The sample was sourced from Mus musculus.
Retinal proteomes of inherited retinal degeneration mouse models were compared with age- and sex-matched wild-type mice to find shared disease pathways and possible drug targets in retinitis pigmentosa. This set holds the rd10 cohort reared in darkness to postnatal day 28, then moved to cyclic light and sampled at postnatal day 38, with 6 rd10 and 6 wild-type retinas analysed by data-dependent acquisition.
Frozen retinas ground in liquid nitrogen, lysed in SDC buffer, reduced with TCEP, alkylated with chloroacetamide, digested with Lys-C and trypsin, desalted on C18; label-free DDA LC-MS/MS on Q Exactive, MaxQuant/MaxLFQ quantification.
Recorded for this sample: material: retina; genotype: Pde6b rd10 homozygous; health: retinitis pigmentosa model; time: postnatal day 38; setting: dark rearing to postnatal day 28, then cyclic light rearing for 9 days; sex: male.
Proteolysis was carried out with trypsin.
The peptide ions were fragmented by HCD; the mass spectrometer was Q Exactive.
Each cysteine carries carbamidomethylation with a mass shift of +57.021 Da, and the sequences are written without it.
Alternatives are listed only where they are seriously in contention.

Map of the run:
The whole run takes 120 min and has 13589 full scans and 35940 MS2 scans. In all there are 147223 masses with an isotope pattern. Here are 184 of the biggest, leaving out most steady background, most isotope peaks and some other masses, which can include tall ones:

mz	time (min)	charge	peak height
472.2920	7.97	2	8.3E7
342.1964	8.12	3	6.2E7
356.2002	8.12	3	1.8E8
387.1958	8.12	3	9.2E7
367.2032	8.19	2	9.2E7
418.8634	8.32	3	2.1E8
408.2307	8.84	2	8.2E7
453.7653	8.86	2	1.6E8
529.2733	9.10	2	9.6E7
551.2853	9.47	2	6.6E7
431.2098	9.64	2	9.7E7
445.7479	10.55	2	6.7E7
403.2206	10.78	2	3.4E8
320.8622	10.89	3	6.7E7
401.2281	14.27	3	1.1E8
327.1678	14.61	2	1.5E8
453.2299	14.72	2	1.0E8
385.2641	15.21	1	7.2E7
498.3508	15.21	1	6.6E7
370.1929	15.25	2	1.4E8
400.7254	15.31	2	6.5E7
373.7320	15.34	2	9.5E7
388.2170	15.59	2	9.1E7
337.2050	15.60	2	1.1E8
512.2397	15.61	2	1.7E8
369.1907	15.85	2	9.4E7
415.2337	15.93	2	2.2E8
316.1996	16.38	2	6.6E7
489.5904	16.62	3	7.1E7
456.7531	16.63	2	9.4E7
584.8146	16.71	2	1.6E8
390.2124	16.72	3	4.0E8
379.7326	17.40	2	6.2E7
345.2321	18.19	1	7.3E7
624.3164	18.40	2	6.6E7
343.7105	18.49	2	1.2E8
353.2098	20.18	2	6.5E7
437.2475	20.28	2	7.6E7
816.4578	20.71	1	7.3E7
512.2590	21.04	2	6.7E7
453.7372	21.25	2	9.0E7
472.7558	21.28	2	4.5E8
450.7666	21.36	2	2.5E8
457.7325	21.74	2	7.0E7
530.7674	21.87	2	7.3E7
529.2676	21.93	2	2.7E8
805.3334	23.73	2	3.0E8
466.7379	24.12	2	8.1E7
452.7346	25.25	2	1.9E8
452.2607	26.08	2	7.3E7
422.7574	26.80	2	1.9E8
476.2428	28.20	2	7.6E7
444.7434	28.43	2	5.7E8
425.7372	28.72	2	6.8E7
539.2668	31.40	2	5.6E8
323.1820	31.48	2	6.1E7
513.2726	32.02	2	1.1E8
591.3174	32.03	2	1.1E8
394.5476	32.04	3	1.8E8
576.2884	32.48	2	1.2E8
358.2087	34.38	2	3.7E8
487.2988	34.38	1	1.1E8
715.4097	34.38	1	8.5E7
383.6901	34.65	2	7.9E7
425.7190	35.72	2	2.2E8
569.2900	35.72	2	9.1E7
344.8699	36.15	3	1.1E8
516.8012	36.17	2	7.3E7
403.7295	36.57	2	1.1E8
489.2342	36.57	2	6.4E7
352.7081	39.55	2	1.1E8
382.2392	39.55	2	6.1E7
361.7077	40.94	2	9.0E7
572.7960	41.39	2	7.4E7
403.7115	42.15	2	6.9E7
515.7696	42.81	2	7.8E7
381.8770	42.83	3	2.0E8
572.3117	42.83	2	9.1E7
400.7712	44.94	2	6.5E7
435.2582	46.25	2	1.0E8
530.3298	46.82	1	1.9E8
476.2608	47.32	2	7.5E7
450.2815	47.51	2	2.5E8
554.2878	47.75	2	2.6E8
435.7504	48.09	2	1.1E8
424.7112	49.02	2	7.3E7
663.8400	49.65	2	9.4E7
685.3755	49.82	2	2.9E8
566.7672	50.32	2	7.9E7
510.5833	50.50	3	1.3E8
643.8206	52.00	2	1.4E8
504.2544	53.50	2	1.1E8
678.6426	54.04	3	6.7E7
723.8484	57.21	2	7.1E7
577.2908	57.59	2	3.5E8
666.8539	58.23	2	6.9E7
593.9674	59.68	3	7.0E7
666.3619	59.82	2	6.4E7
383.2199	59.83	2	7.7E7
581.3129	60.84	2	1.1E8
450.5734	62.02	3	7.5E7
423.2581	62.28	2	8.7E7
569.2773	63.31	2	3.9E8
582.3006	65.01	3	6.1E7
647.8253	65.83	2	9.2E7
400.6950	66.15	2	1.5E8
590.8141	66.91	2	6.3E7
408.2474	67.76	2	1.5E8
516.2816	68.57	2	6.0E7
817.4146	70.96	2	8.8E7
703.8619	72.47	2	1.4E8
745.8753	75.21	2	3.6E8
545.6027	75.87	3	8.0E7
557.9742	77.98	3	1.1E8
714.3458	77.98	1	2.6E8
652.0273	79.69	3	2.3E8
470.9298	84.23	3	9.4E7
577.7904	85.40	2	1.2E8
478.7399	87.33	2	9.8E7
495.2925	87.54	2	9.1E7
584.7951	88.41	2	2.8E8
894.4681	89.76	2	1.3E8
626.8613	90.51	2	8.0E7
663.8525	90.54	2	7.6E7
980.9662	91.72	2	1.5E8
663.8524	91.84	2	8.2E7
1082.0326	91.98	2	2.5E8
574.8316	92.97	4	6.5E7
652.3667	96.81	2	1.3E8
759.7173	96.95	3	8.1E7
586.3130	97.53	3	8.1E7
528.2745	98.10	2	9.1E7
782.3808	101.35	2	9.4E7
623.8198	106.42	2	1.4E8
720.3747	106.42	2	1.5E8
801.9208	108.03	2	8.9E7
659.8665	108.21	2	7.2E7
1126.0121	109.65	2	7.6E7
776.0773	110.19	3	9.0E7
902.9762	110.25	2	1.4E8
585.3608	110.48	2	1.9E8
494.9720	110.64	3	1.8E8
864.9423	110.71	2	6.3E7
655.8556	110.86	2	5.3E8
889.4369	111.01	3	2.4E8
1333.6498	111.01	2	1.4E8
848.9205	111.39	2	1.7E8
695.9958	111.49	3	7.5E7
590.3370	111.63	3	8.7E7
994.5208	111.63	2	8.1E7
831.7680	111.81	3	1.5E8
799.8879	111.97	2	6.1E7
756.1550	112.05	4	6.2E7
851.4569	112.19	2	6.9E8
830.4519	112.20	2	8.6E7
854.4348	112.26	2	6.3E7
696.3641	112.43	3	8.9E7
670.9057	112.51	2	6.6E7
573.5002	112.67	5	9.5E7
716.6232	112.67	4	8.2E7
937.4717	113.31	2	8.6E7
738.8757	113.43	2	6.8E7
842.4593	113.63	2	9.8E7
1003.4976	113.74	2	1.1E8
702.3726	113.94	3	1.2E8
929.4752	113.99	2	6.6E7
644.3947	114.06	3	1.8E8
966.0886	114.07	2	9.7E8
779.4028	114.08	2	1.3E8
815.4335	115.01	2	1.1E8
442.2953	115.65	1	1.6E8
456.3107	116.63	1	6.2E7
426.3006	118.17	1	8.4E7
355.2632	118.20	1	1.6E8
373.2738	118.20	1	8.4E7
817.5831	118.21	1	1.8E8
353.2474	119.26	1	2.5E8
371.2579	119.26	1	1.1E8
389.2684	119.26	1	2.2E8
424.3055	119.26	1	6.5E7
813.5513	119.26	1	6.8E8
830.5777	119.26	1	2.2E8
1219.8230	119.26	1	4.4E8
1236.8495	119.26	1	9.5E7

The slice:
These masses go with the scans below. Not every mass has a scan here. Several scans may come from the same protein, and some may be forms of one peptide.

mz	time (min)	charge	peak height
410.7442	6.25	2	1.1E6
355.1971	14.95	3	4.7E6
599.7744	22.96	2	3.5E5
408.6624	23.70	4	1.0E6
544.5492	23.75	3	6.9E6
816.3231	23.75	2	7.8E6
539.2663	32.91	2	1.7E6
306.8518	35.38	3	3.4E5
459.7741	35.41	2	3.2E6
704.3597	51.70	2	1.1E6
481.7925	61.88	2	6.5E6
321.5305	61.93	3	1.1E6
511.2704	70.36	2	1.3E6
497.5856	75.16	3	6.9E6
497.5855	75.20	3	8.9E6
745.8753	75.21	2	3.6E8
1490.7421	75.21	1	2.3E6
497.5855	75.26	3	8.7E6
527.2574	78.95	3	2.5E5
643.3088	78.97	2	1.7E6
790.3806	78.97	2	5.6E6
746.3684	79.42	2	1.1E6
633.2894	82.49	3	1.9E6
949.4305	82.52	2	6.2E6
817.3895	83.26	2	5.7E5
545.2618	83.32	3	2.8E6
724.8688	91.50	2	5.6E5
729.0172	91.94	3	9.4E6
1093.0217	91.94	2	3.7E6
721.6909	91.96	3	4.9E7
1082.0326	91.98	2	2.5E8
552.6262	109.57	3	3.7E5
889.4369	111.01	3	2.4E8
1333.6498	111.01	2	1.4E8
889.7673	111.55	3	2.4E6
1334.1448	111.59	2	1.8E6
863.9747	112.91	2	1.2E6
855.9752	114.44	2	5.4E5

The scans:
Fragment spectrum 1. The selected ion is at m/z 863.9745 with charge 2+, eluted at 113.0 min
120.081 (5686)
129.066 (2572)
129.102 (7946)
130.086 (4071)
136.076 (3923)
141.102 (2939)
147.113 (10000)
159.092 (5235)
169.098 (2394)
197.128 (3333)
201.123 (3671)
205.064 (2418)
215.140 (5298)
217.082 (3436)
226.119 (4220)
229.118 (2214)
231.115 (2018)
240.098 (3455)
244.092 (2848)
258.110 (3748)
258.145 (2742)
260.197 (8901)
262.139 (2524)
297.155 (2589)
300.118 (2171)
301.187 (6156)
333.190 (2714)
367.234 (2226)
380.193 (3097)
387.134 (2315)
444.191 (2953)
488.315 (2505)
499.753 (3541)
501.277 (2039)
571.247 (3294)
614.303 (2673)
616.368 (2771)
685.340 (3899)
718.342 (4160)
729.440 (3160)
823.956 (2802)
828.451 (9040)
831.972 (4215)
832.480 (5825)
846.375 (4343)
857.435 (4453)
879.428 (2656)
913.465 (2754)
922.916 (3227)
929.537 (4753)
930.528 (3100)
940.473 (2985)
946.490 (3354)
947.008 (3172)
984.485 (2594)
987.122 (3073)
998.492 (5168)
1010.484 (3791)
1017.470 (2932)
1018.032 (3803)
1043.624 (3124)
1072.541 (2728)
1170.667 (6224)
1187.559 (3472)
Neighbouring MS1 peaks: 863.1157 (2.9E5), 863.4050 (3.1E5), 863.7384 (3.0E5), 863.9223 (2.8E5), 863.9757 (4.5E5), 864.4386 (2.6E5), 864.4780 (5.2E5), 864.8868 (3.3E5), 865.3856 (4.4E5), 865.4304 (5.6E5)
First choice: APGAM[Oxidation]LQIEALQEVLK (prob. 0.99)
Fragment matches:
129.102 → y1-H2O
130.086 → y1-NH3
141.102 → a2
147.113 → y1
169.098 → b2
226.119 → b3
260.197 → y2
297.155 → b4
380.193 → b5-CH4SO
444.191 → b5
488.315 → y4
616.368 → y5
685.340 → b7
729.440 → y6
828.451 → y15++
831.972 → parent-CH4SO++
832.480 → parent-CH4SO++ isotope
929.537 → y8
998.492 → b10
1170.667 → y10

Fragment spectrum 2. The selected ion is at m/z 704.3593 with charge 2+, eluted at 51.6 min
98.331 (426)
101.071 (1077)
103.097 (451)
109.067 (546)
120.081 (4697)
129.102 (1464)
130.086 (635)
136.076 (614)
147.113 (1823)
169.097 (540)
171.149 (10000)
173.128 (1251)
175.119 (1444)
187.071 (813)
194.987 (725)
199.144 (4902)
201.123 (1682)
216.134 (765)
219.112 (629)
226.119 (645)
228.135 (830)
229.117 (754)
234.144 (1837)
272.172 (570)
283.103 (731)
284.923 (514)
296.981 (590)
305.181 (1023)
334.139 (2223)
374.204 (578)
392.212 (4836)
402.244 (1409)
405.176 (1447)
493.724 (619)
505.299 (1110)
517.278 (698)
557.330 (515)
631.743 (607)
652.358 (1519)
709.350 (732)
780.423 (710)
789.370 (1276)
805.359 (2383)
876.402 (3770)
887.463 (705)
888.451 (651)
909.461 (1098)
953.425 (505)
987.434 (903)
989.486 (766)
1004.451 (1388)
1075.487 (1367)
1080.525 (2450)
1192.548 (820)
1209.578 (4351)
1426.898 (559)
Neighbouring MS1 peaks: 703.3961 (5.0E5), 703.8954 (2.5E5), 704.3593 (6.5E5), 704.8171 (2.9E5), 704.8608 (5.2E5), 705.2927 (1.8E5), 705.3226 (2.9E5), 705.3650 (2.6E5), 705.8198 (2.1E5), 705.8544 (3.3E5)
First choice: VVEGNEQFISASK (prob. 0.99)
Fragment matches:
101.071 → immonium Q
120.081 → immonium F
129.102 → y1-H2O
130.086 → y1-NH3
147.113 → y1
171.149 → a2
173.128 → internal IS-CO
187.071 → internal EG
199.144 → b2
201.123 → internal IS
216.134 → y2-H2O
229.117 → internal VE
234.144 → y2
305.181 → y3
374.204 → y4-H2O
392.212 → y4
405.176 → internal EQF
505.299 → y5
652.358 → y6
780.423 → y7
909.461 → y8
1080.525 → y10
1192.548 → y11-NH3
1209.578 → y11

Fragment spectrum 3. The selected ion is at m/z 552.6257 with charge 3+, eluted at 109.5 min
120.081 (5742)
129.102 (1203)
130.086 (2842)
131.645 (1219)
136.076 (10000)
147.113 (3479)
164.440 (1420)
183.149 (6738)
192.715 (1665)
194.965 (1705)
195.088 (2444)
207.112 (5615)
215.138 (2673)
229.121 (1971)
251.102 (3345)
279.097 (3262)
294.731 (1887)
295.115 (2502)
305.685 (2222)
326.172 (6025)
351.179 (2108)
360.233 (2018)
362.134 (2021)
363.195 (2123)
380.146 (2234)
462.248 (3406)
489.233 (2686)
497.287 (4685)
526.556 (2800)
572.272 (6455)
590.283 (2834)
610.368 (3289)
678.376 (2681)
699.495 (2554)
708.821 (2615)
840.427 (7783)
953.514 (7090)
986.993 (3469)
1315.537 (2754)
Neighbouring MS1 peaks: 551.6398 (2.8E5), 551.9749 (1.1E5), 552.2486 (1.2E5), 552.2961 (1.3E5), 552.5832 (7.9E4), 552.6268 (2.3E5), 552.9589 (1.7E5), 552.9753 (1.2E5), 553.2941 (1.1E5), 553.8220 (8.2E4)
First choice: PIDYTILDDIGHGVK (prob. 0.99)
Fragment matches:
129.102 → y1-H2O
130.086 → y1-NH3
136.076 → immonium Y
147.113 → y1
183.149 → a2
195.088 → internal GH
215.138 → internal TI
229.121 → internal ID
251.102 → internal DY-CO
279.097 → internal DY
305.685 → y6++
326.172 → b3
351.179 → internal GHGV
362.134 → internal DYT-H2O
363.195 → y7++
380.146 → internal DYT
489.233 → b4
497.287 → y5
572.272 → b5-H2O
590.283 → b5
610.368 → y6
840.427 → y8
953.514 → y9

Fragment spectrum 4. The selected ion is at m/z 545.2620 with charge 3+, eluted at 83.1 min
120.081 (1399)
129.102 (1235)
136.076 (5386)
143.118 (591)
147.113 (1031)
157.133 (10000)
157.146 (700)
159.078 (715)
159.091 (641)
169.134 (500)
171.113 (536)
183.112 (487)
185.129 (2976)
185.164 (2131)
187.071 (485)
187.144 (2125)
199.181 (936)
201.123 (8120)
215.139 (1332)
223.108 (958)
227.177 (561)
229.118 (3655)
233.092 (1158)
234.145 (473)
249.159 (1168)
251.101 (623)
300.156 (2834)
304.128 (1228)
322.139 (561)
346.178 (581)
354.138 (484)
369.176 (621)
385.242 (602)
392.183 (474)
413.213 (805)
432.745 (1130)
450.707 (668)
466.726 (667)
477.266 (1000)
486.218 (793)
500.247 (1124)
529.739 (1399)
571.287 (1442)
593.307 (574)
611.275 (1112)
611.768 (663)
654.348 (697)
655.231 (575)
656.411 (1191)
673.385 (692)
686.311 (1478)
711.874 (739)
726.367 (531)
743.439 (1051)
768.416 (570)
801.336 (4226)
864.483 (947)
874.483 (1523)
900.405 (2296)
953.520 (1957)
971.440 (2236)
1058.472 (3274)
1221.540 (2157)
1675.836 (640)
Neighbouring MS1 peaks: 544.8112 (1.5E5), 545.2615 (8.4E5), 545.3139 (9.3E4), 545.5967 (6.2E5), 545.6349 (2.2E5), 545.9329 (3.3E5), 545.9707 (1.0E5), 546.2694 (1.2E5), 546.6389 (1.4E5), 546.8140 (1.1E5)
First choice: ALDIYSAVDDASHEK (prob. 0.99)
Fragment matches:
129.102 → y1-H2O
136.076 → immonium Y
143.118 → internal AV-CO
147.113 → y1
157.133 → a2
159.078 → internal SA
171.113 → internal AV
185.129 → b2
187.071 → internal DA
201.123 → internal LD-CO
223.108 → internal YS-CO
229.118 → internal LD
233.092 → internal YS-H2O
251.101 → internal YS
300.156 → b3
304.128 → internal YSA-H2O
322.139 → internal YSA
354.138 → internal SHE
392.183 → internal DIY
413.213 → y3
450.707 → y8++
486.218 → y9++
500.247 → y4
529.739 → y10++
571.287 → y5
611.275 → y11++
686.311 → y6
801.336 → y7
900.405 → y8
971.440 → y9
1058.472 → y10
Probably co-isolated: TLMSPLGITR/2 at m/z 544.81, with b2 215.139, b3 346.178, y6 656.411, y7 743.439, y8 874.483

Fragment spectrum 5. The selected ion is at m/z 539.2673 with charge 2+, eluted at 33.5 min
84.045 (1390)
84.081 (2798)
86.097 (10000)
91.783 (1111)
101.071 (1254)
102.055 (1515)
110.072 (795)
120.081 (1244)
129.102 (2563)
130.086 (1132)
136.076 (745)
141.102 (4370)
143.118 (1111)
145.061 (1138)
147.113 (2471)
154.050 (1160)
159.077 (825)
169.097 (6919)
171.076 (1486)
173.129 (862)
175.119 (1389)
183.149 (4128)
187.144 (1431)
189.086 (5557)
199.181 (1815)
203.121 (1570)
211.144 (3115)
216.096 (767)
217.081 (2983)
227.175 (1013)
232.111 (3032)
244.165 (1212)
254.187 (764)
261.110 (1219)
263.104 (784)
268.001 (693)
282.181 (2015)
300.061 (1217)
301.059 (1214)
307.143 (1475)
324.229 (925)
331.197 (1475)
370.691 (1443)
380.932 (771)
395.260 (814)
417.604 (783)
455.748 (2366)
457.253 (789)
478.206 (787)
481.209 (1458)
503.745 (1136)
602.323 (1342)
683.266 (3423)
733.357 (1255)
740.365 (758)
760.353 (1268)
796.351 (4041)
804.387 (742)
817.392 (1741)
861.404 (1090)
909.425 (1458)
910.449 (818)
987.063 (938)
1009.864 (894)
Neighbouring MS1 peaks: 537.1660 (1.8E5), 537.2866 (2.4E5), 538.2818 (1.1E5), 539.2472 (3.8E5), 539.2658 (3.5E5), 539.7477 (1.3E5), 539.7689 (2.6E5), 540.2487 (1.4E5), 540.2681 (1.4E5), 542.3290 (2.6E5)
First choice: APILSDSSCK (prob. 0.99)
Fragment matches:
84.081 → immonium K-NH3
86.097 → immonium L/I
129.102 → y1-H2O
130.086 → y1-NH3
141.102 → a2
147.113 → y1
169.097 → b2
254.187 → a3
282.181 → b3
307.143 → y2
324.229 → internal PIL
395.260 → b4
481.209 → y4
503.745 → y9++
683.266 → y6
796.351 → y7
909.425 → y8

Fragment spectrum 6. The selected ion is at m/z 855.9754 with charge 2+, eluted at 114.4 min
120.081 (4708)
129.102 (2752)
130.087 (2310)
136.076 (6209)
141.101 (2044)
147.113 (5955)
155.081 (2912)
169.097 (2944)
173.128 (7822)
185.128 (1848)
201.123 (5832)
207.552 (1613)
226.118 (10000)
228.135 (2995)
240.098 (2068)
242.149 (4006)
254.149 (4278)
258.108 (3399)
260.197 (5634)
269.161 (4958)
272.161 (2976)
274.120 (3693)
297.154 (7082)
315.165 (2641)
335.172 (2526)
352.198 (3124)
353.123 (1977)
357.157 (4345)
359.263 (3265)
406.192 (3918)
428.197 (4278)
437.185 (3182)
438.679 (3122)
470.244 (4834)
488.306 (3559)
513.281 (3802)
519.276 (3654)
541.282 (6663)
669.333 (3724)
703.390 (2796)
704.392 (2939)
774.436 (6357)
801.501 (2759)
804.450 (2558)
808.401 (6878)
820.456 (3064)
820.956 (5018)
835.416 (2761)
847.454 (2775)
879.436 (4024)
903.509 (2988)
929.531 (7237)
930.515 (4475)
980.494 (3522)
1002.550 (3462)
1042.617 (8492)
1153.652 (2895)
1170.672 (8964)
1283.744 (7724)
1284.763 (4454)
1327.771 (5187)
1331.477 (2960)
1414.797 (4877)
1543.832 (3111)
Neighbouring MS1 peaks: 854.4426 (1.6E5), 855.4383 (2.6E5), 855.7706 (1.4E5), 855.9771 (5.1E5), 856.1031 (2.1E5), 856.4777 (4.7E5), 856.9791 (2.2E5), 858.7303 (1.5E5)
Compared with scan 1, this peptide measures about 16.00 Da lighter. Recurring here: that scan's b2, b3, b4, y1, y2, y4, y8 and y10. Moved by the same mass, divided by the ion's charge: that scan's b5 to 428.197, b7 to 669.333, y15++ to 820.456.
First choice: APGAMLQIEALQEVLK (prob. 0.99)
Fragment matches:
129.102 → y1-H2O
130.087 → y1-NH3
141.101 → a2
147.113 → y1
169.097 → b2
226.118 → b3
260.197 → y2
269.161 → a4
297.154 → b4
357.157 → internal PGAM
359.263 → y3
428.197 → b5
470.244 → internal PGAML
488.306 → y4
513.281 → a6
541.282 → b6
669.333 → b7
820.456 → y15++
820.956 → y15++ isotope
847.454 → parent-NH3++
929.531 → y8
1042.617 → y9
1153.652 → y10-NH3
1170.672 → y10
1283.744 → y11
1414.797 → y12

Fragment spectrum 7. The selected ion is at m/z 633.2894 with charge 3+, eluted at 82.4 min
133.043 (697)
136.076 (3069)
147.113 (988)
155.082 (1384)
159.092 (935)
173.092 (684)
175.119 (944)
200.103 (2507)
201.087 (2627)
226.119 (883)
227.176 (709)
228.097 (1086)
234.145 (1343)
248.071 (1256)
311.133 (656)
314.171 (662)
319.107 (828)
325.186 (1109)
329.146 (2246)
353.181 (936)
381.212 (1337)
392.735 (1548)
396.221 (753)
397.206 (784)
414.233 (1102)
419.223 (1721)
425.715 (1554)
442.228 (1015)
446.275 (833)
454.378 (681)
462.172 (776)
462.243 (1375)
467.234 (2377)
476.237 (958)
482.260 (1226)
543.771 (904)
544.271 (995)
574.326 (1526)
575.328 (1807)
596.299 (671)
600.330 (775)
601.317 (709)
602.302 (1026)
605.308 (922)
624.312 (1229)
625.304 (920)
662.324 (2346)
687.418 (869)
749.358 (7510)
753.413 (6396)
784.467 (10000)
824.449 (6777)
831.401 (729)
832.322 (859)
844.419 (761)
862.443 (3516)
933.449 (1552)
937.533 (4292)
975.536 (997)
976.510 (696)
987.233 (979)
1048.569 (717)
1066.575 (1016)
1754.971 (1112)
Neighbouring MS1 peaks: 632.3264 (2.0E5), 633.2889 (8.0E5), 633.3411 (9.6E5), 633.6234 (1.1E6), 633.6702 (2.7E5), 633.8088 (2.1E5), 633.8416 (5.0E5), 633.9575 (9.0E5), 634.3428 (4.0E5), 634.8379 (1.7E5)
First choice: SCASAGTQCLISGWGNTK (prob. 0.99)
Fragment matches:
133.043 → immonium C(cam)
147.113 → y1
159.092 → immonium W
173.092 → y3-NH3++
248.071 → b2
319.107 → b3
419.223 → y4
605.308 → y5
662.324 → y6
749.358 → y7
862.443 → y8
975.536 → y9

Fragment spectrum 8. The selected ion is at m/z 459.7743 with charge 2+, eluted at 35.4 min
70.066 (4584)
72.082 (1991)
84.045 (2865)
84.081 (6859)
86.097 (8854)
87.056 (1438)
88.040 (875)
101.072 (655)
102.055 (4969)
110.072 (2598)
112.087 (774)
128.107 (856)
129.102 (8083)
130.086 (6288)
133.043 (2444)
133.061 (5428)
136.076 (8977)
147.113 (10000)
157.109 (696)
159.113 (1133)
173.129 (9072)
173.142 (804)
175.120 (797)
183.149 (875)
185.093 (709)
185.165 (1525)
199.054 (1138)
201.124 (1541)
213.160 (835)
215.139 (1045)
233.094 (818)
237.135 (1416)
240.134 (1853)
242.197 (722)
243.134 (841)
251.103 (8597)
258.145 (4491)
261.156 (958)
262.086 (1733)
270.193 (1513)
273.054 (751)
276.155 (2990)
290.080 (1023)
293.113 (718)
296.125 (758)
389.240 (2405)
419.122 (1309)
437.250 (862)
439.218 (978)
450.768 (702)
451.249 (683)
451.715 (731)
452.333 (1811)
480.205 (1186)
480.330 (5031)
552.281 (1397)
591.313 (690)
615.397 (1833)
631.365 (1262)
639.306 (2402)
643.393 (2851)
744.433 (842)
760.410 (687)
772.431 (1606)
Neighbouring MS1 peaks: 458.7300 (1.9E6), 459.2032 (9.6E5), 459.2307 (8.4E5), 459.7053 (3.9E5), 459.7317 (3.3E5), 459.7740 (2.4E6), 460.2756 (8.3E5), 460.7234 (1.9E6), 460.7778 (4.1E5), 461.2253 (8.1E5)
First choice: RIPIYEK (prob. 0.90)
Fragment matches:
70.066 → immonium P
84.045 → immonium E-H2O
84.081 → immonium K-NH3
86.097 → immonium L/I
102.055 → immonium E
112.087 → immonium R-NH3
129.102 → y1-H2O
130.086 → y1-NH3
136.076 → immonium Y
147.113 → y1
242.197 → a2
258.145 → y2-H2O
270.193 → b2
276.155 → y2
439.218 → y3
450.768 → parent-H2O++
452.333 → a4
480.330 → b4
615.397 → a5
643.393 → b5
744.433 → y6-H2O
772.431 → b6
Probably co-isolated: CEELLEK/2 at m/z 460.72, with b2 290.080, y3 389.240, b3 419.122, y5 631.365, y6 760.410

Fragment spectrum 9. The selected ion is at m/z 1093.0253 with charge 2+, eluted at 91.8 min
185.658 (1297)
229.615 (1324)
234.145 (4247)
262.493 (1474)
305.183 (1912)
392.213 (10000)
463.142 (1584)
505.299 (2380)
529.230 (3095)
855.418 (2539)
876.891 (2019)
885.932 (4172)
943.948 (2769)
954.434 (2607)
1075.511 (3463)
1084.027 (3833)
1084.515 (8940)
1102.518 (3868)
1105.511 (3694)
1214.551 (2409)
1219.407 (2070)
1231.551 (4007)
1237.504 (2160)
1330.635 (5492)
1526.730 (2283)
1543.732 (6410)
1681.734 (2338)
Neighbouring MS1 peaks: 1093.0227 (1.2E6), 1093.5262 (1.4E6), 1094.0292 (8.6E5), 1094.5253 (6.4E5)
Compared with scan 2, the neutral mass is about 777.33 Da heavier. Shared peaks include that scan's y2, y3, y4 and y5.
First choice: LGEDNINVVEGNEQFISASK with a sodium ion in place of a proton (+21.982 Da) (unlocalised) (prob. 0.90)
Fragment matches:
234.145 → y2
305.183 → y3
392.213 → y4
505.299 → y5
529.230 → b5
855.418 → b8
885.932 → y16++
1084.027 → parent-H2O++
1084.515 → parent-NH3++
1102.518 → y10
1231.551 → y11
1330.635 → y12
1526.730 → y14-NH3
1543.732 → y14

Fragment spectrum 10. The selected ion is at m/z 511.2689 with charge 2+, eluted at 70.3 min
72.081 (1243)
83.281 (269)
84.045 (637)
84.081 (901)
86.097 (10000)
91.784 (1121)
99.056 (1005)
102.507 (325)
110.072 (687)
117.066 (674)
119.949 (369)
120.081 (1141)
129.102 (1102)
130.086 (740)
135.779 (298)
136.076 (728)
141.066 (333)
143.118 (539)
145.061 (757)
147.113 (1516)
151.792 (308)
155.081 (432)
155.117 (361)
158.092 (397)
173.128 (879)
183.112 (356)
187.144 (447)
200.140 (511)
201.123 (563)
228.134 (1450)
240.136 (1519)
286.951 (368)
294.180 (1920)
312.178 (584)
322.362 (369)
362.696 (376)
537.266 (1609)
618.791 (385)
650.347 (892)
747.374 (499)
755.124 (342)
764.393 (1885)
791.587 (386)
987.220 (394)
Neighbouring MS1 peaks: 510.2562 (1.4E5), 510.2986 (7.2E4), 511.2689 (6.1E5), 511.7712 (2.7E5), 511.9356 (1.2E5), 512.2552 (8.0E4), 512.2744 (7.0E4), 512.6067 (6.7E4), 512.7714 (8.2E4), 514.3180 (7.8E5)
First choice: GSLNINEFK (prob. 0.99)
Fragment matches:
84.045 → immonium E-H2O
84.081 → immonium K-NH3
86.097 → immonium L/I
117.066 → a2
120.081 → immonium F
129.102 → y1-H2O
130.086 → y1-NH3
145.061 → b2
147.113 → y1
173.128 → internal SL-CO
183.112 → internal SL-H2O
200.140 → internal LN-CO
201.123 → internal SL
228.134 → internal LN
240.136 → b3-H2O
294.180 → y2
537.266 → y4
650.347 → y5
764.393 → y6

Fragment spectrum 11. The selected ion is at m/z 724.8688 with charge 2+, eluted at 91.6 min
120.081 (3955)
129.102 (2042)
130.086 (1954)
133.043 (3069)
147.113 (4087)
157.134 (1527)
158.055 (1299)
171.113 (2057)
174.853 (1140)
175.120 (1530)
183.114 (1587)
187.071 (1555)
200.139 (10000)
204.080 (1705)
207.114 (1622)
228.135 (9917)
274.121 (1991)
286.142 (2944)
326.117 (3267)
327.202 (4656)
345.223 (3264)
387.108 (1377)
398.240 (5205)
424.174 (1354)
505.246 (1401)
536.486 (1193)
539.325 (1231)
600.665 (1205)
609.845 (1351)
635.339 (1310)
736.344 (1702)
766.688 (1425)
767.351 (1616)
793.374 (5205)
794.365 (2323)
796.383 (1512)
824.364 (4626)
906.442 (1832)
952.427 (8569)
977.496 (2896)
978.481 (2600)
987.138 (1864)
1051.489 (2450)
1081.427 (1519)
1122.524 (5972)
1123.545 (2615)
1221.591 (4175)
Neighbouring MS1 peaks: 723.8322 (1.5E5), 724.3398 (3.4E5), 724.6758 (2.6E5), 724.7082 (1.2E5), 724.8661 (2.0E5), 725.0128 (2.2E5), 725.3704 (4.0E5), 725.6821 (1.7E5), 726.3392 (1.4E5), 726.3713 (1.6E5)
First choice: NIVAVGAGFCDGLR (prob. 0.99)
Fragment matches:
120.081 → immonium F
133.043 → immonium C(cam)
171.113 → internal VA
175.120 → y1
200.139 → a2
228.135 → b2
327.202 → b3
345.223 → y3
398.240 → b4
767.351 → y6
824.364 → y7
952.427 → y9
1051.489 → y10
1122.524 → y11
1221.591 → y12

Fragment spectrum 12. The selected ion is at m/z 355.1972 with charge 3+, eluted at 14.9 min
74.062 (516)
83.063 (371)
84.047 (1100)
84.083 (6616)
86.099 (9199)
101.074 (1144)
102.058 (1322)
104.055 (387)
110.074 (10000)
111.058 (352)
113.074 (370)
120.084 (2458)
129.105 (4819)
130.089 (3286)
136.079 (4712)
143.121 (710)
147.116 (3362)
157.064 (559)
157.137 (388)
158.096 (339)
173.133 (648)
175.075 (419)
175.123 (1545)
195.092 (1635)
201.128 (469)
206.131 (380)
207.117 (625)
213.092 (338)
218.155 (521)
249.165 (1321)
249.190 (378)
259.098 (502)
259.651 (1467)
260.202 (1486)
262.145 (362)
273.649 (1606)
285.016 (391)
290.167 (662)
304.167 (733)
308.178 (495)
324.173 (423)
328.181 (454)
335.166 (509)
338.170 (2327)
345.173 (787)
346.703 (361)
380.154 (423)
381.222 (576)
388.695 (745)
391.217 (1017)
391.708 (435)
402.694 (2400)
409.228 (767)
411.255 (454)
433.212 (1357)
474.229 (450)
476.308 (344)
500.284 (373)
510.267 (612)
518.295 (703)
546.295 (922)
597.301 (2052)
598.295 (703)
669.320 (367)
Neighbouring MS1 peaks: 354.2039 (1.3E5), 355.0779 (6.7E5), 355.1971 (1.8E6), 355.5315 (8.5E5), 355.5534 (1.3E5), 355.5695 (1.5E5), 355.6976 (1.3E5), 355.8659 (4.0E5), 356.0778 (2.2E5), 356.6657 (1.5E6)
First choice: KLFEDVANK (prob. 0.30)
Fragment matches:
86.099 → immonium L/I
120.084 → immonium F
259.651 → b4++
273.649 → y5++
338.170 → y6++
402.694 → y7-H2O++
500.284 → b4-H2O
518.295 → b4
546.295 → y5

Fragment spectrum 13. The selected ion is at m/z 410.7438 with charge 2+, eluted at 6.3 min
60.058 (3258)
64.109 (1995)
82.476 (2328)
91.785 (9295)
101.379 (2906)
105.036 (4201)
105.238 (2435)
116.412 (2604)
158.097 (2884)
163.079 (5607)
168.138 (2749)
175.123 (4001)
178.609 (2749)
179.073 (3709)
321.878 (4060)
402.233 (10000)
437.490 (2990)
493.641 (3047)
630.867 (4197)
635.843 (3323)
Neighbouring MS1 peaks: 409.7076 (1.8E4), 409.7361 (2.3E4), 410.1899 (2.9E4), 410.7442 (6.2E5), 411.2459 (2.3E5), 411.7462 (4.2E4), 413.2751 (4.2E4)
First choice: no confident match

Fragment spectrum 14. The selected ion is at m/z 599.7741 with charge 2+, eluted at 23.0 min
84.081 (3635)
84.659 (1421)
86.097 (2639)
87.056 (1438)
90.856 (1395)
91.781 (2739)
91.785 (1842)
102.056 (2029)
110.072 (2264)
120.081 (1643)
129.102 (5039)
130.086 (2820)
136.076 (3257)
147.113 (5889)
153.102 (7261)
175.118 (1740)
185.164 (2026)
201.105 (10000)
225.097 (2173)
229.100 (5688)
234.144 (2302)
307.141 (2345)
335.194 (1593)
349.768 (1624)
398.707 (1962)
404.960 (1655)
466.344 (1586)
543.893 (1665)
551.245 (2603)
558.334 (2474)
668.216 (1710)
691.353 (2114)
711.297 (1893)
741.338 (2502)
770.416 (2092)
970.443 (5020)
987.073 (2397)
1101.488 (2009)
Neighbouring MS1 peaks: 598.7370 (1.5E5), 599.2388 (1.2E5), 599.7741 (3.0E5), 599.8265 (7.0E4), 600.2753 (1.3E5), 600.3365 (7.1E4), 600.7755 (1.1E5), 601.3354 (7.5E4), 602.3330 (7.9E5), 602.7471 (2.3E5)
First choice: PMTQYQDTSK (prob. 0.99)
Fragment matches:
84.081 → immonium K-NH3
129.102 → y1-H2O
130.086 → y1-NH3
136.076 → immonium Y
147.113 → y1
201.105 → a2
229.100 → b2
234.144 → y2
335.194 → y3
551.245 → y9++
741.338 → y6
970.443 → y8
1101.488 → y9

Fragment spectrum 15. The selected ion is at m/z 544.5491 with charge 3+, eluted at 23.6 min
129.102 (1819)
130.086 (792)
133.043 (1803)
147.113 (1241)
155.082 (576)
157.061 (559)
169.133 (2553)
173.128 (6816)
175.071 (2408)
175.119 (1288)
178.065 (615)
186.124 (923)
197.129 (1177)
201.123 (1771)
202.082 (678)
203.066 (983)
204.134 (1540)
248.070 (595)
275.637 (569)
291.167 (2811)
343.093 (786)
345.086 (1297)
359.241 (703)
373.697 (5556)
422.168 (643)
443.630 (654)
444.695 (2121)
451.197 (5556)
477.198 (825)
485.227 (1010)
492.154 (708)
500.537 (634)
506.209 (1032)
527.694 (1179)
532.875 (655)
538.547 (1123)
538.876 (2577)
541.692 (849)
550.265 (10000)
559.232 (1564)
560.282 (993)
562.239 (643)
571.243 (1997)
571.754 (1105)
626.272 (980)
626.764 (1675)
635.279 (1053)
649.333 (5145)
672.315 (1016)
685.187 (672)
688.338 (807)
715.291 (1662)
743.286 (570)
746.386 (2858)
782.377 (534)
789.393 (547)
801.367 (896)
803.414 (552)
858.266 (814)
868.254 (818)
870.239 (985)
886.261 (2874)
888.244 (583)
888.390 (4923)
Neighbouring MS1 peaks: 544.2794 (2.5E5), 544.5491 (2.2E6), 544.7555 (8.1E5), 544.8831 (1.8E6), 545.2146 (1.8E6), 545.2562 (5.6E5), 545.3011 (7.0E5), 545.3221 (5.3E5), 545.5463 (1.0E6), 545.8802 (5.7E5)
First choice: DSCQGDSGGPVVCSGK, carrying a sodium ion in place of a proton (+21.982 Da) at an undetermined site (prob. 0.90)
Fragment matches:
129.102 → y1-H2O
130.086 → y1-NH3
133.043 → immonium C(cam)
147.113 → y1
155.082 → internal GP
169.133 → internal PV-CO
175.071 → a2
186.124 → y2-H2O
197.129 → internal PV
202.082 → internal SGG
203.066 → b2
204.134 → y2
248.070 → internal SC
275.637 → y5++
291.167 → y3
345.086 → b3-H2O
373.697 → y7++
451.197 → y4
477.198 → y14+++
506.209 → y15+++
538.547 → parent-H2O+++
538.876 → parent-NH3+++
550.265 → y5
562.239 → y12-H2O++
626.272 → y13-H2O++
626.764 → y13-NH3++
635.279 → y13++
649.333 → y6
685.187 → b6
715.291 → y14++
746.386 → y7
803.414 → y8
858.266 → a9
868.254 → b9-H2O
886.261 → b9

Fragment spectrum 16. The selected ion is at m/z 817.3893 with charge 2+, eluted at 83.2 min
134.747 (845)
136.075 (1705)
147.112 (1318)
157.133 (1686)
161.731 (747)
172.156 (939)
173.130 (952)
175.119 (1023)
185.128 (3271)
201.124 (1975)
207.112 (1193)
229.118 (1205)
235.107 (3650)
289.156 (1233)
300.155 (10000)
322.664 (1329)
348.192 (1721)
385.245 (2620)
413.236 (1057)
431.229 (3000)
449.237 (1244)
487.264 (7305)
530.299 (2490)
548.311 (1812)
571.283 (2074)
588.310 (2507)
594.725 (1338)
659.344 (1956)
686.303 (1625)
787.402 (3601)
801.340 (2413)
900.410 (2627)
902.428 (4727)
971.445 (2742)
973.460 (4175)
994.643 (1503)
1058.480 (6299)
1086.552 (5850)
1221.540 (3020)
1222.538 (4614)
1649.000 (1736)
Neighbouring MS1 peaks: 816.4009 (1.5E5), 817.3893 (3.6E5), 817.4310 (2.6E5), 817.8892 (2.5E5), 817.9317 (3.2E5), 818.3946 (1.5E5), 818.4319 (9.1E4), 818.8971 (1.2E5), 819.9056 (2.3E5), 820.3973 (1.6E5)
Same neutral mass as scan 4, at another charge and at about the same time. The peaks in common include that scan's b3, y1, y5, y6, y7, y8, y9 and y10.
First choice: ALDIYSAVDDASHEK (prob. 0.99)
Fragment matches:
136.075 → immonium Y
147.112 → y1
157.133 → a2
185.128 → b2
300.155 → b3
385.245 → a4
413.236 → b4
571.283 → y5
686.303 → y6
801.340 → y7
900.410 → y8
971.445 → y9
1058.480 → y10
1221.540 → b12
Probably co-isolated: AYLTVLADQATPTNR/2 at m/z 817.43, with y1 175.119, b2 235.107, b3 348.192, b4 449.237, y4 487.264, b5 548.311, y5 588.310, y6 659.344, y7 787.402, y8 902.428, y10 1086.552

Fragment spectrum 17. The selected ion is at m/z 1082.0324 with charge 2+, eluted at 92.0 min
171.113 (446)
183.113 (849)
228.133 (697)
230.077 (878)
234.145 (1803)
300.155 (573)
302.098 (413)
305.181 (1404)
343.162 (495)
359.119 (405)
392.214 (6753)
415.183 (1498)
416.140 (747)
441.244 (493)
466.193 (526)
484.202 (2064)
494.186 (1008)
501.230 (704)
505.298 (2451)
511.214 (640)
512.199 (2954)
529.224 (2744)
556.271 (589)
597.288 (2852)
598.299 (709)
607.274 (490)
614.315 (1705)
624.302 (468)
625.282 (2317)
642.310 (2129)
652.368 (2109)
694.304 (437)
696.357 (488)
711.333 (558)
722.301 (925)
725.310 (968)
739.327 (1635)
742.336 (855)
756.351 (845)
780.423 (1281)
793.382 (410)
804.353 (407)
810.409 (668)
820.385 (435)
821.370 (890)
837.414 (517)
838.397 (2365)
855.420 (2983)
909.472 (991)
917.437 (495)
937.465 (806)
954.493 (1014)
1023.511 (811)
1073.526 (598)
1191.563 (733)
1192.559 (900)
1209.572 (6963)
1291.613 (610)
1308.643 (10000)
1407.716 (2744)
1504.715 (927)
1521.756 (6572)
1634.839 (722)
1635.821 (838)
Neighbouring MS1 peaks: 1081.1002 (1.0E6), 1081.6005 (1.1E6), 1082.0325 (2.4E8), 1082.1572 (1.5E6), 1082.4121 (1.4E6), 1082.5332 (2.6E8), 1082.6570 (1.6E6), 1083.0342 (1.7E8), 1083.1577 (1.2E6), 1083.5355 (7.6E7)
Against scan 9, this peptide measures about 21.99 Da lighter. Recurring here: scan 9's b5, b8, y2, y3, y4 and y5. Moved by the same mass: scan 9's y11 to 1209.572, y12 to 1308.643, y14 to 1521.756.
First choice: LGEDNINVVEGNEQFISASK (prob. 0.99)
Fragment matches:
171.113 → b2
228.133 → internal NI
230.077 → internal DN
234.145 → y2
300.155 → b3
302.098 → internal GED
305.181 → y3
343.162 → internal DNI
359.119 → internal EDN
392.214 → y4
415.183 → b4
416.140 → internal GEDN
441.244 → internal NINV
501.230 → a5
505.298 → y5
511.214 → b5-H2O
512.199 → b5-NH3
529.224 → b5
614.315 → a6
624.302 → b6-H2O
625.282 → b6-NH3
642.310 → b6
652.368 → y6
739.327 → b7-NH3
756.351 → b7
780.423 → y7
837.414 → b8-H2O
838.397 → b8-NH3
855.420 → b8
909.472 → y8
937.465 → b9-NH3
954.493 → b9
1023.511 → y9
1073.526 → parent-NH3++
1191.563 → y11-H2O
1192.559 → y11-NH3
1209.572 → y11
1291.613 → y12-NH3
1308.643 → y12
1407.716 → y13
1504.715 → y14-NH3
1521.756 → y14
1634.839 → y15

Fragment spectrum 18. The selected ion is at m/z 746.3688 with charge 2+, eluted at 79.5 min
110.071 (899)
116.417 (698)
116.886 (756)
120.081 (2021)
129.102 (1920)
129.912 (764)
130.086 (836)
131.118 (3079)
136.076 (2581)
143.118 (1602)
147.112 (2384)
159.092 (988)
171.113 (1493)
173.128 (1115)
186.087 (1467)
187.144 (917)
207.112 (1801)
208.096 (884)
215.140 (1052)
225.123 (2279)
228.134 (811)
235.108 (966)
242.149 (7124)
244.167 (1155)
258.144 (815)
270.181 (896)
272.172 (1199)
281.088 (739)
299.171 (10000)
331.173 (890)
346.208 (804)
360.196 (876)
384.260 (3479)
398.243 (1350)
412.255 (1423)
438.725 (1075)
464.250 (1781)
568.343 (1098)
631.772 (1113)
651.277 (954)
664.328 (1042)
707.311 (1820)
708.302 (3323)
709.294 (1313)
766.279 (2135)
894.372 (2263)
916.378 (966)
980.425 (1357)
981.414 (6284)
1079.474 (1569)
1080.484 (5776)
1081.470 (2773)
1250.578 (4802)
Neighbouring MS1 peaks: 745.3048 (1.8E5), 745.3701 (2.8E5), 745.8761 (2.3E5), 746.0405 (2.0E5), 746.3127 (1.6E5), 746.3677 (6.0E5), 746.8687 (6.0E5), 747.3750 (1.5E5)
First choice: LQGIVSWGSGCAQ[Deamidated]K (prob. 0.65)
Fragment matches:
129.102 → y1-H2O
130.086 → y1-NH3
143.118 → internal GI-CO
147.112 → y1
159.092 → immonium W
171.113 → internal GI
186.087 → internal QG
225.123 → b2-NH3
242.149 → b2
258.144 → y2-H2O
270.181 → internal GIV
299.171 → b3
384.260 → a4
412.255 → b4
651.277 → y6
708.302 → y7
894.372 → y8
981.414 → y9
1080.484 → y10
1250.578 → y12

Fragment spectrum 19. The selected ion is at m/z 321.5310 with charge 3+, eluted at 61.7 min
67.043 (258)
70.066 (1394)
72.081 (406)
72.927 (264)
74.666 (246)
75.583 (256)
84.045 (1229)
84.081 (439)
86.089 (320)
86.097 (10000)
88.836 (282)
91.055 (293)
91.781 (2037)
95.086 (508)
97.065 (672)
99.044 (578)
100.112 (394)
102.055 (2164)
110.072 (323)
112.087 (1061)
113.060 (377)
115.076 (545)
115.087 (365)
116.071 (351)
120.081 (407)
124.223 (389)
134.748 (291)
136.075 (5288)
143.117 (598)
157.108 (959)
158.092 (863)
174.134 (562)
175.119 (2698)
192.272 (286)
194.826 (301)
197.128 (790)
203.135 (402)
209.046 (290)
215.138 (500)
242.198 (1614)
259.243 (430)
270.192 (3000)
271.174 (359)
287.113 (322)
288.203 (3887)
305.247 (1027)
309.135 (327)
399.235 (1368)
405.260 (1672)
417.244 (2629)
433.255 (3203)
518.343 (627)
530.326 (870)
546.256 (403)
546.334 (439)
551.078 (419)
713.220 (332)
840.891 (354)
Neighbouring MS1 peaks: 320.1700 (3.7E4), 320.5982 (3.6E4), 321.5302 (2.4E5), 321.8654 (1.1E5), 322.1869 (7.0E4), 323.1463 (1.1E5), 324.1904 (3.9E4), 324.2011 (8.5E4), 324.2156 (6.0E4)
First choice: RIYLELR (prob. 0.95)
Fragment matches:
84.045 → immonium E-H2O
86.097 → immonium L/I
102.055 → immonium E
112.087 → immonium R-NH3
136.075 → immonium Y
157.108 → y1-H2O
158.092 → y1-NH3
175.119 → y1
242.198 → a2
270.192 → b2
271.174 → y2-NH3
288.203 → y2
399.235 → y3-H2O
405.260 → a3
417.244 → y3
433.255 → b3
518.343 → a4
530.326 → y4
546.334 → b4

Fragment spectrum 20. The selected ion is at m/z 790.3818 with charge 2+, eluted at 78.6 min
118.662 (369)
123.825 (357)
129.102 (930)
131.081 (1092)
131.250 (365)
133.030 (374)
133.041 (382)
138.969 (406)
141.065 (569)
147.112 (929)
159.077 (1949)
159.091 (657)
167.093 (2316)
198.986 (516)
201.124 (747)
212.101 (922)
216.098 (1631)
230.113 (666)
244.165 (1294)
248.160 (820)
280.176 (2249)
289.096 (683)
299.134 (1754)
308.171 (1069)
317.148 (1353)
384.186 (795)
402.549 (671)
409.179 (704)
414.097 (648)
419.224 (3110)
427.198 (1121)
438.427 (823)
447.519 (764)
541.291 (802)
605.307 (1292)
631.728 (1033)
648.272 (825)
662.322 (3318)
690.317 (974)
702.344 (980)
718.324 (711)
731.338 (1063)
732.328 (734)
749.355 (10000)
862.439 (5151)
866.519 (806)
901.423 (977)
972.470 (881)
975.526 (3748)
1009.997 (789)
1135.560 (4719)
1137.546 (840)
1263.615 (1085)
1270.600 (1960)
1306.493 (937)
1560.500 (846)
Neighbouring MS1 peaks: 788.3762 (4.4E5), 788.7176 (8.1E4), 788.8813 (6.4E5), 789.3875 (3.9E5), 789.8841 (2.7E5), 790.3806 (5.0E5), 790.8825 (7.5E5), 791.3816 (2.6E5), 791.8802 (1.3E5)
Compared with scan 7, the neutral mass is about 318.10 Da lighter. The peaks in common include scan 7's y1, y4, y5, y6, y7, y8 and y9.
First choice: SAGTQCLISGWGNTK (prob. 0.99)
Fragment matches:
129.102 → y1-H2O
131.081 → a2
133.041 → immonium C(cam)
141.065 → b2-H2O
147.112 → y1
159.077 → b2
159.091 → immonium W
201.124 → internal IS
212.101 → internal TQ-H2O
216.098 → b3
230.113 → internal TQ
248.160 → y2
289.096 → internal QC
299.134 → b4-H2O
317.148 → b4
419.224 → y4
427.198 → b5-H2O
605.307 → y5
662.322 → y6
702.344 → y13-H2O++
718.324 → b7
731.338 → y7-H2O
732.328 → y7-NH3
749.355 → y7
862.439 → y8
901.423 → b9-NH3
975.526 → y9
1135.560 → y10
1263.615 → y11

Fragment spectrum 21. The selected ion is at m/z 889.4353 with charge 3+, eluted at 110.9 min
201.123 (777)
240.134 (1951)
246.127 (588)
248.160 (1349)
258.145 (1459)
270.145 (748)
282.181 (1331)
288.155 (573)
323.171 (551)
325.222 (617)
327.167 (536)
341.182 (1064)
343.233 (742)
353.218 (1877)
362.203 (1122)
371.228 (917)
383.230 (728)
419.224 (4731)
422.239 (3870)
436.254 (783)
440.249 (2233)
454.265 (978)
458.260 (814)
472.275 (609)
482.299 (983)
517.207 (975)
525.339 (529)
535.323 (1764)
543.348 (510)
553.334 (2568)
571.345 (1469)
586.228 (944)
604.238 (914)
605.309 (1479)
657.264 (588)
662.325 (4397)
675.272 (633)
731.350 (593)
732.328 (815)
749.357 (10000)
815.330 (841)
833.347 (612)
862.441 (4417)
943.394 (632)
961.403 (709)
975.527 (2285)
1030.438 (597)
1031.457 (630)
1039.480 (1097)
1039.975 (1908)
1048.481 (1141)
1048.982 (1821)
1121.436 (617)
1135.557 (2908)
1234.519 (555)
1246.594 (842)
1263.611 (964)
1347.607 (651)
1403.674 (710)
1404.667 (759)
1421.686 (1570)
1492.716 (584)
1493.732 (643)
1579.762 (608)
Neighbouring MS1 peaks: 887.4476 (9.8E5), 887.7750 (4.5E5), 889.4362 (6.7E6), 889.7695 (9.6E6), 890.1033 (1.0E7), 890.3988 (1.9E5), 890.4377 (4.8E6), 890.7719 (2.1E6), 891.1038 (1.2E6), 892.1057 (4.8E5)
Relative to scan 7, the neutral mass is about 768.44 Da heavier. Recurring here: scan 7's y4, y5, y6, y7, y8 and y9.
First choice: VASISLPTSCASAGTQCLISGWGNTK (prob. 0.99)
Fragment matches:
201.123 → internal SI
240.134 → b3-H2O
248.160 → y2
258.145 → b3
270.145 → internal SIS-H2O
288.155 → internal SIS
343.233 → a4
353.218 → b4-H2O
362.203 → y3
371.228 → b4
419.224 → y4
440.249 → b5-H2O
458.260 → b5
517.207 → internal PTSCA
543.348 → a6
553.334 → b6-H2O
571.345 → b6
604.238 → internal PTSCAS
605.309 → y5
662.325 → y6
731.350 → y7-H2O
732.328 → y7-NH3
749.357 → y7
862.441 → y8
975.527 → y9
1039.480 → y20-H2O++
1039.975 → y20-NH3++
1048.481 → y20++
1048.982 → y20++ isotope
1135.557 → y10
1246.594 → y11-NH3
1263.611 → y11
1403.674 → b15
1404.667 → y13-NH3
1421.686 → y13
1492.716 → y14
1579.762 → y15

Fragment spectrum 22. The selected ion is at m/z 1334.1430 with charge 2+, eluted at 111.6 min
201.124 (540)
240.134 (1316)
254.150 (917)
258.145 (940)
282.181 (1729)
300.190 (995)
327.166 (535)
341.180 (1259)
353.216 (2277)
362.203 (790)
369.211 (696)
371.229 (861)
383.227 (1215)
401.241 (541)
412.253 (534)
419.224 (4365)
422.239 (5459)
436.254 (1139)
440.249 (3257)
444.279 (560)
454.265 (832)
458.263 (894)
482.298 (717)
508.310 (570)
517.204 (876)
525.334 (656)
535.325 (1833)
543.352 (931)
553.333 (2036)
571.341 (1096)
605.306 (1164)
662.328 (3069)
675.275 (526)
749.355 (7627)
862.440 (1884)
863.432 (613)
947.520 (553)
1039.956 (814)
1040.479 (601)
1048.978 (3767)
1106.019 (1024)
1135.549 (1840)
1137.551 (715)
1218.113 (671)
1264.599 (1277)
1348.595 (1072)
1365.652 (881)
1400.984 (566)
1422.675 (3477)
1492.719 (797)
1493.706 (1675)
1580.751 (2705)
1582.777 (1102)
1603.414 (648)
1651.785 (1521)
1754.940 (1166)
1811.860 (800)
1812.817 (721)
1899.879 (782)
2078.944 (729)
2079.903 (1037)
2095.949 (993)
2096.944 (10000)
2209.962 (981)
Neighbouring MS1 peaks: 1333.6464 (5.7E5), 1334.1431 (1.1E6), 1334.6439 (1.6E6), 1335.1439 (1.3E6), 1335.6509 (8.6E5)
Against scan 21, the neutral mass is about 0.99 Da heavier. Shared peaks include scan 21's b6, y3, y4, y5, y6, y7, y8 and y10. Shifted by that mass, divided by the ion's charge: scan 21's y11 to 1264.599, y13 to 1422.675, y14 to 1493.706, y15 to 1580.751, y20++ to 1048.978.
First choice: VASISLPTSCASAGTQ[Deamidated]CLISGWGNTK (prob. 0.99)
Fragment matches:
201.124 → internal SI
240.134 → b3-H2O
258.145 → b3
353.216 → b4-H2O
362.203 → y3
371.229 → b4
401.241 → internal SISL
419.224 → y4
440.249 → b5-H2O
458.263 → b5
543.352 → a6
553.333 → b6-H2O
571.341 → b6
605.306 → y5
662.328 → y6
749.355 → y7
862.440 → y8
1039.956 → y20-H2O++
1040.479 → y20-NH3++
1048.978 → y20++
1135.549 → y10
1264.599 → y11
1348.595 → y12-NH3
1365.652 → y12
1422.675 → y13
1493.706 → y14
1580.751 → y15
1651.785 → y16
2078.944 → y20-H2O
2079.903 → y20-NH3
2096.944 → y20

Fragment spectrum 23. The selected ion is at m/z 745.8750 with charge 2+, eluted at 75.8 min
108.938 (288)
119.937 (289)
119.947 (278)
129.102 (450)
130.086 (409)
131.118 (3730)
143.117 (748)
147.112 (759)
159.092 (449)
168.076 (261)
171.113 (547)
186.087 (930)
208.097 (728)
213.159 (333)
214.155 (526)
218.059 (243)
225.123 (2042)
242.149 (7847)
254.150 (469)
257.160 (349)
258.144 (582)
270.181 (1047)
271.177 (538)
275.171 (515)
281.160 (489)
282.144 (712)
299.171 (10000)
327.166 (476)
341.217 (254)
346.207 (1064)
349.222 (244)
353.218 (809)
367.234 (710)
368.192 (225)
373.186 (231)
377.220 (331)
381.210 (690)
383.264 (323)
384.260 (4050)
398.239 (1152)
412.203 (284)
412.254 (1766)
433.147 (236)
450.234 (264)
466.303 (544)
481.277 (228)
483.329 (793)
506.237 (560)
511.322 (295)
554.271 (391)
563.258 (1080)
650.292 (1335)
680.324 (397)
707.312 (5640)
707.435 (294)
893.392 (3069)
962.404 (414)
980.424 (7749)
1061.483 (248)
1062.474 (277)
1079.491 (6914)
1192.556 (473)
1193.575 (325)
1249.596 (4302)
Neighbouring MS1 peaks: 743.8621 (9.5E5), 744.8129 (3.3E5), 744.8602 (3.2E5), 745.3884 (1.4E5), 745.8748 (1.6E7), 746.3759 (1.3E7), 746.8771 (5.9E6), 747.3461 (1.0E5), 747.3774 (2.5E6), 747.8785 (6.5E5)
First choice: LQGIVSWGSGCAQK (prob. 0.99)
Fragment matches:
129.102 → y1-H2O
130.086 → y1-NH3
143.117 → internal GI-CO
147.112 → y1
159.092 → immonium W
171.113 → internal GI
186.087 → internal QG
213.159 → internal IV
214.155 → a2
218.059 → internal GC
225.123 → b2-NH3
242.149 → b2
257.160 → y2-H2O
258.144 → y2-NH3
270.181 → internal GIV
271.177 → a3
275.171 → y2
281.160 → b3-H2O
282.144 → b3-NH3
299.171 → b3
346.207 → y3
373.186 → internal VSW
384.260 → a4
398.239 → internal QGIV
412.254 → b4
483.329 → a5
506.237 → y4
511.322 → b5
563.258 → y5
650.292 → y6
680.324 → y13-H2O++
707.312 → y7
893.392 → y8
962.404 → y9-H2O
980.424 → y9
1061.483 → y10-H2O
1062.474 → y10-NH3
1079.491 → y10
1249.596 → y12

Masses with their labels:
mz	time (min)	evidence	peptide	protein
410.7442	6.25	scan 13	unknown	-
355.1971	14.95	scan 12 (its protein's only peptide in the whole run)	KLFEDVANK (only a guess)	Usp47, if the peptide is right (rests on one peptide)
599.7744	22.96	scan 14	PMTQYQDTSK	Smndc1
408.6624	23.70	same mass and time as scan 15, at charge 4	DSCQGDSGGPVVCSGK and a sodium ion in place of a proton (+21.982 Da), position not fixed by the fragments	PRSS1 of Bos taurus, a contaminant
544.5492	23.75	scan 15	DSCQGDSGGPVVCSGK and a sodium ion in place of a proton (+21.982 Da), position not fixed by the fragments	PRSS1 of Bos taurus, a contaminant
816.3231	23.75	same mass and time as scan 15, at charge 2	DSCQGDSGGPVVCSGK, carrying a sodium ion in place of a proton (+21.982 Da) at an undetermined site	PRSS1 of Bos taurus, a contaminant
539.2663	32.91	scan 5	APILSDSSCK	PRSS1 of Bos taurus, a contaminant
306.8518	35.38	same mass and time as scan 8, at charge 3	RIPIYEK	Cartpt
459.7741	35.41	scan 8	RIPIYEK	Cartpt
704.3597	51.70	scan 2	VVEGNEQFISASK	PRSS1 of Bos taurus, a contaminant
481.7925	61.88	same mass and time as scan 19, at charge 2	RIYLELR	Anp32a
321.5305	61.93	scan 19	RIYLELR	Anp32a
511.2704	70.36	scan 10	GSLNINEFK	S100a13
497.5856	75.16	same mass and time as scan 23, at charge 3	LQGIVSWGSGCAQK	PRSS1 of Bos taurus, a contaminant
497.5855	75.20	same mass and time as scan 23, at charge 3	LQGIVSWGSGCAQK	PRSS1 of Bos taurus, a contaminant
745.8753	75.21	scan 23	LQGIVSWGSGCAQK	PRSS1 of Bos taurus, a contaminant
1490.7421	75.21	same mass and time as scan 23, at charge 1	LQGIVSWGSGCAQK	PRSS1 of Bos taurus, a contaminant
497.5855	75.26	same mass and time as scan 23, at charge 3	LQGIVSWGSGCAQK	PRSS1 of Bos taurus, a contaminant
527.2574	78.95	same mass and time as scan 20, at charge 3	SAGTQCLISGWGNTK	PRSS1 of Bos taurus, a contaminant
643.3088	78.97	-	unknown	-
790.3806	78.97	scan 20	SAGTQCLISGWGNTK	PRSS1 of Bos taurus, a contaminant
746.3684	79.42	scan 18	LQGIVSWGSGCAQ[Deamidated]K (uncertain)	PRSS1 of Bos taurus, a contaminant, if the peptide is right
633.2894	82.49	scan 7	SCASAGTQCLISGWGNTK	PRSS1 of Bos taurus, a contaminant
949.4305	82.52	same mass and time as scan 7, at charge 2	SCASAGTQCLISGWGNTK	PRSS1 of Bos taurus, a contaminant
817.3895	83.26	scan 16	ALDIYSAVDDASHEK	Cartpt
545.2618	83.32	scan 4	ALDIYSAVDDASHEK	Cartpt
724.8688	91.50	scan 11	NIVAVGAGFCDGLR	Gpd1l
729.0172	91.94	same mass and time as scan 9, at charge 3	LGEDNINVVEGNEQFISASK with a sodium ion in place of a proton (+21.982 Da) (unlocalised)	PRSS1 of Bos taurus, a contaminant
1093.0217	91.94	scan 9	LGEDNINVVEGNEQFISASK plus a sodium ion in place of a proton (+21.982 Da), site not determined	PRSS1 of Bos taurus, a contaminant
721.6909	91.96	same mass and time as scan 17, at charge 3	LGEDNINVVEGNEQFISASK	PRSS1 of Bos taurus, a contaminant
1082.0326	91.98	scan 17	LGEDNINVVEGNEQFISASK	PRSS1 of Bos taurus, a contaminant
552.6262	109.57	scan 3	PIDYTILDDIGHGVK	Abi2
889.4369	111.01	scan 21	VASISLPTSCASAGTQCLISGWGNTK	PRSS1 of Bos taurus, a contaminant
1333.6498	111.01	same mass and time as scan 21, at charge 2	VASISLPTSCASAGTQCLISGWGNTK	PRSS1 of Bos taurus, a contaminant
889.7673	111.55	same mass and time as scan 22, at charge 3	VASISLPTSCASAGTQ[Deamidated]CLISGWGNTK	PRSS1 of Bos taurus, a contaminant
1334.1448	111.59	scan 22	VASISLPTSCASAGTQ[Deamidated]CLISGWGNTK	PRSS1 of Bos taurus, a contaminant
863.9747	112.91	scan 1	APGAM[Oxidation]LQIEALQEVLK	Cartpt
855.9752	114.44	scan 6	APGAMLQIEALQEVLK	Cartpt

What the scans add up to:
- Scans 1, 4, 6, 8 and 16: 3 peptides of Cocaine- and amphetamine-regulated transcript protein (Cartpt, P56388). These scans cover residues 37-51, 60-75 and 81-87 of its 129 residues.
- Scans 2, 5, 7, 9, 15, 17, 20, 21, 22 and 23: 8 peptides of Serine protease 1 (PRSS1, P00760, Bos taurus), a common contaminant. These scans cover residues 73-92, 123-148, 163-172 and 194-223 of its 246 residues. Scan 18 may belong here too.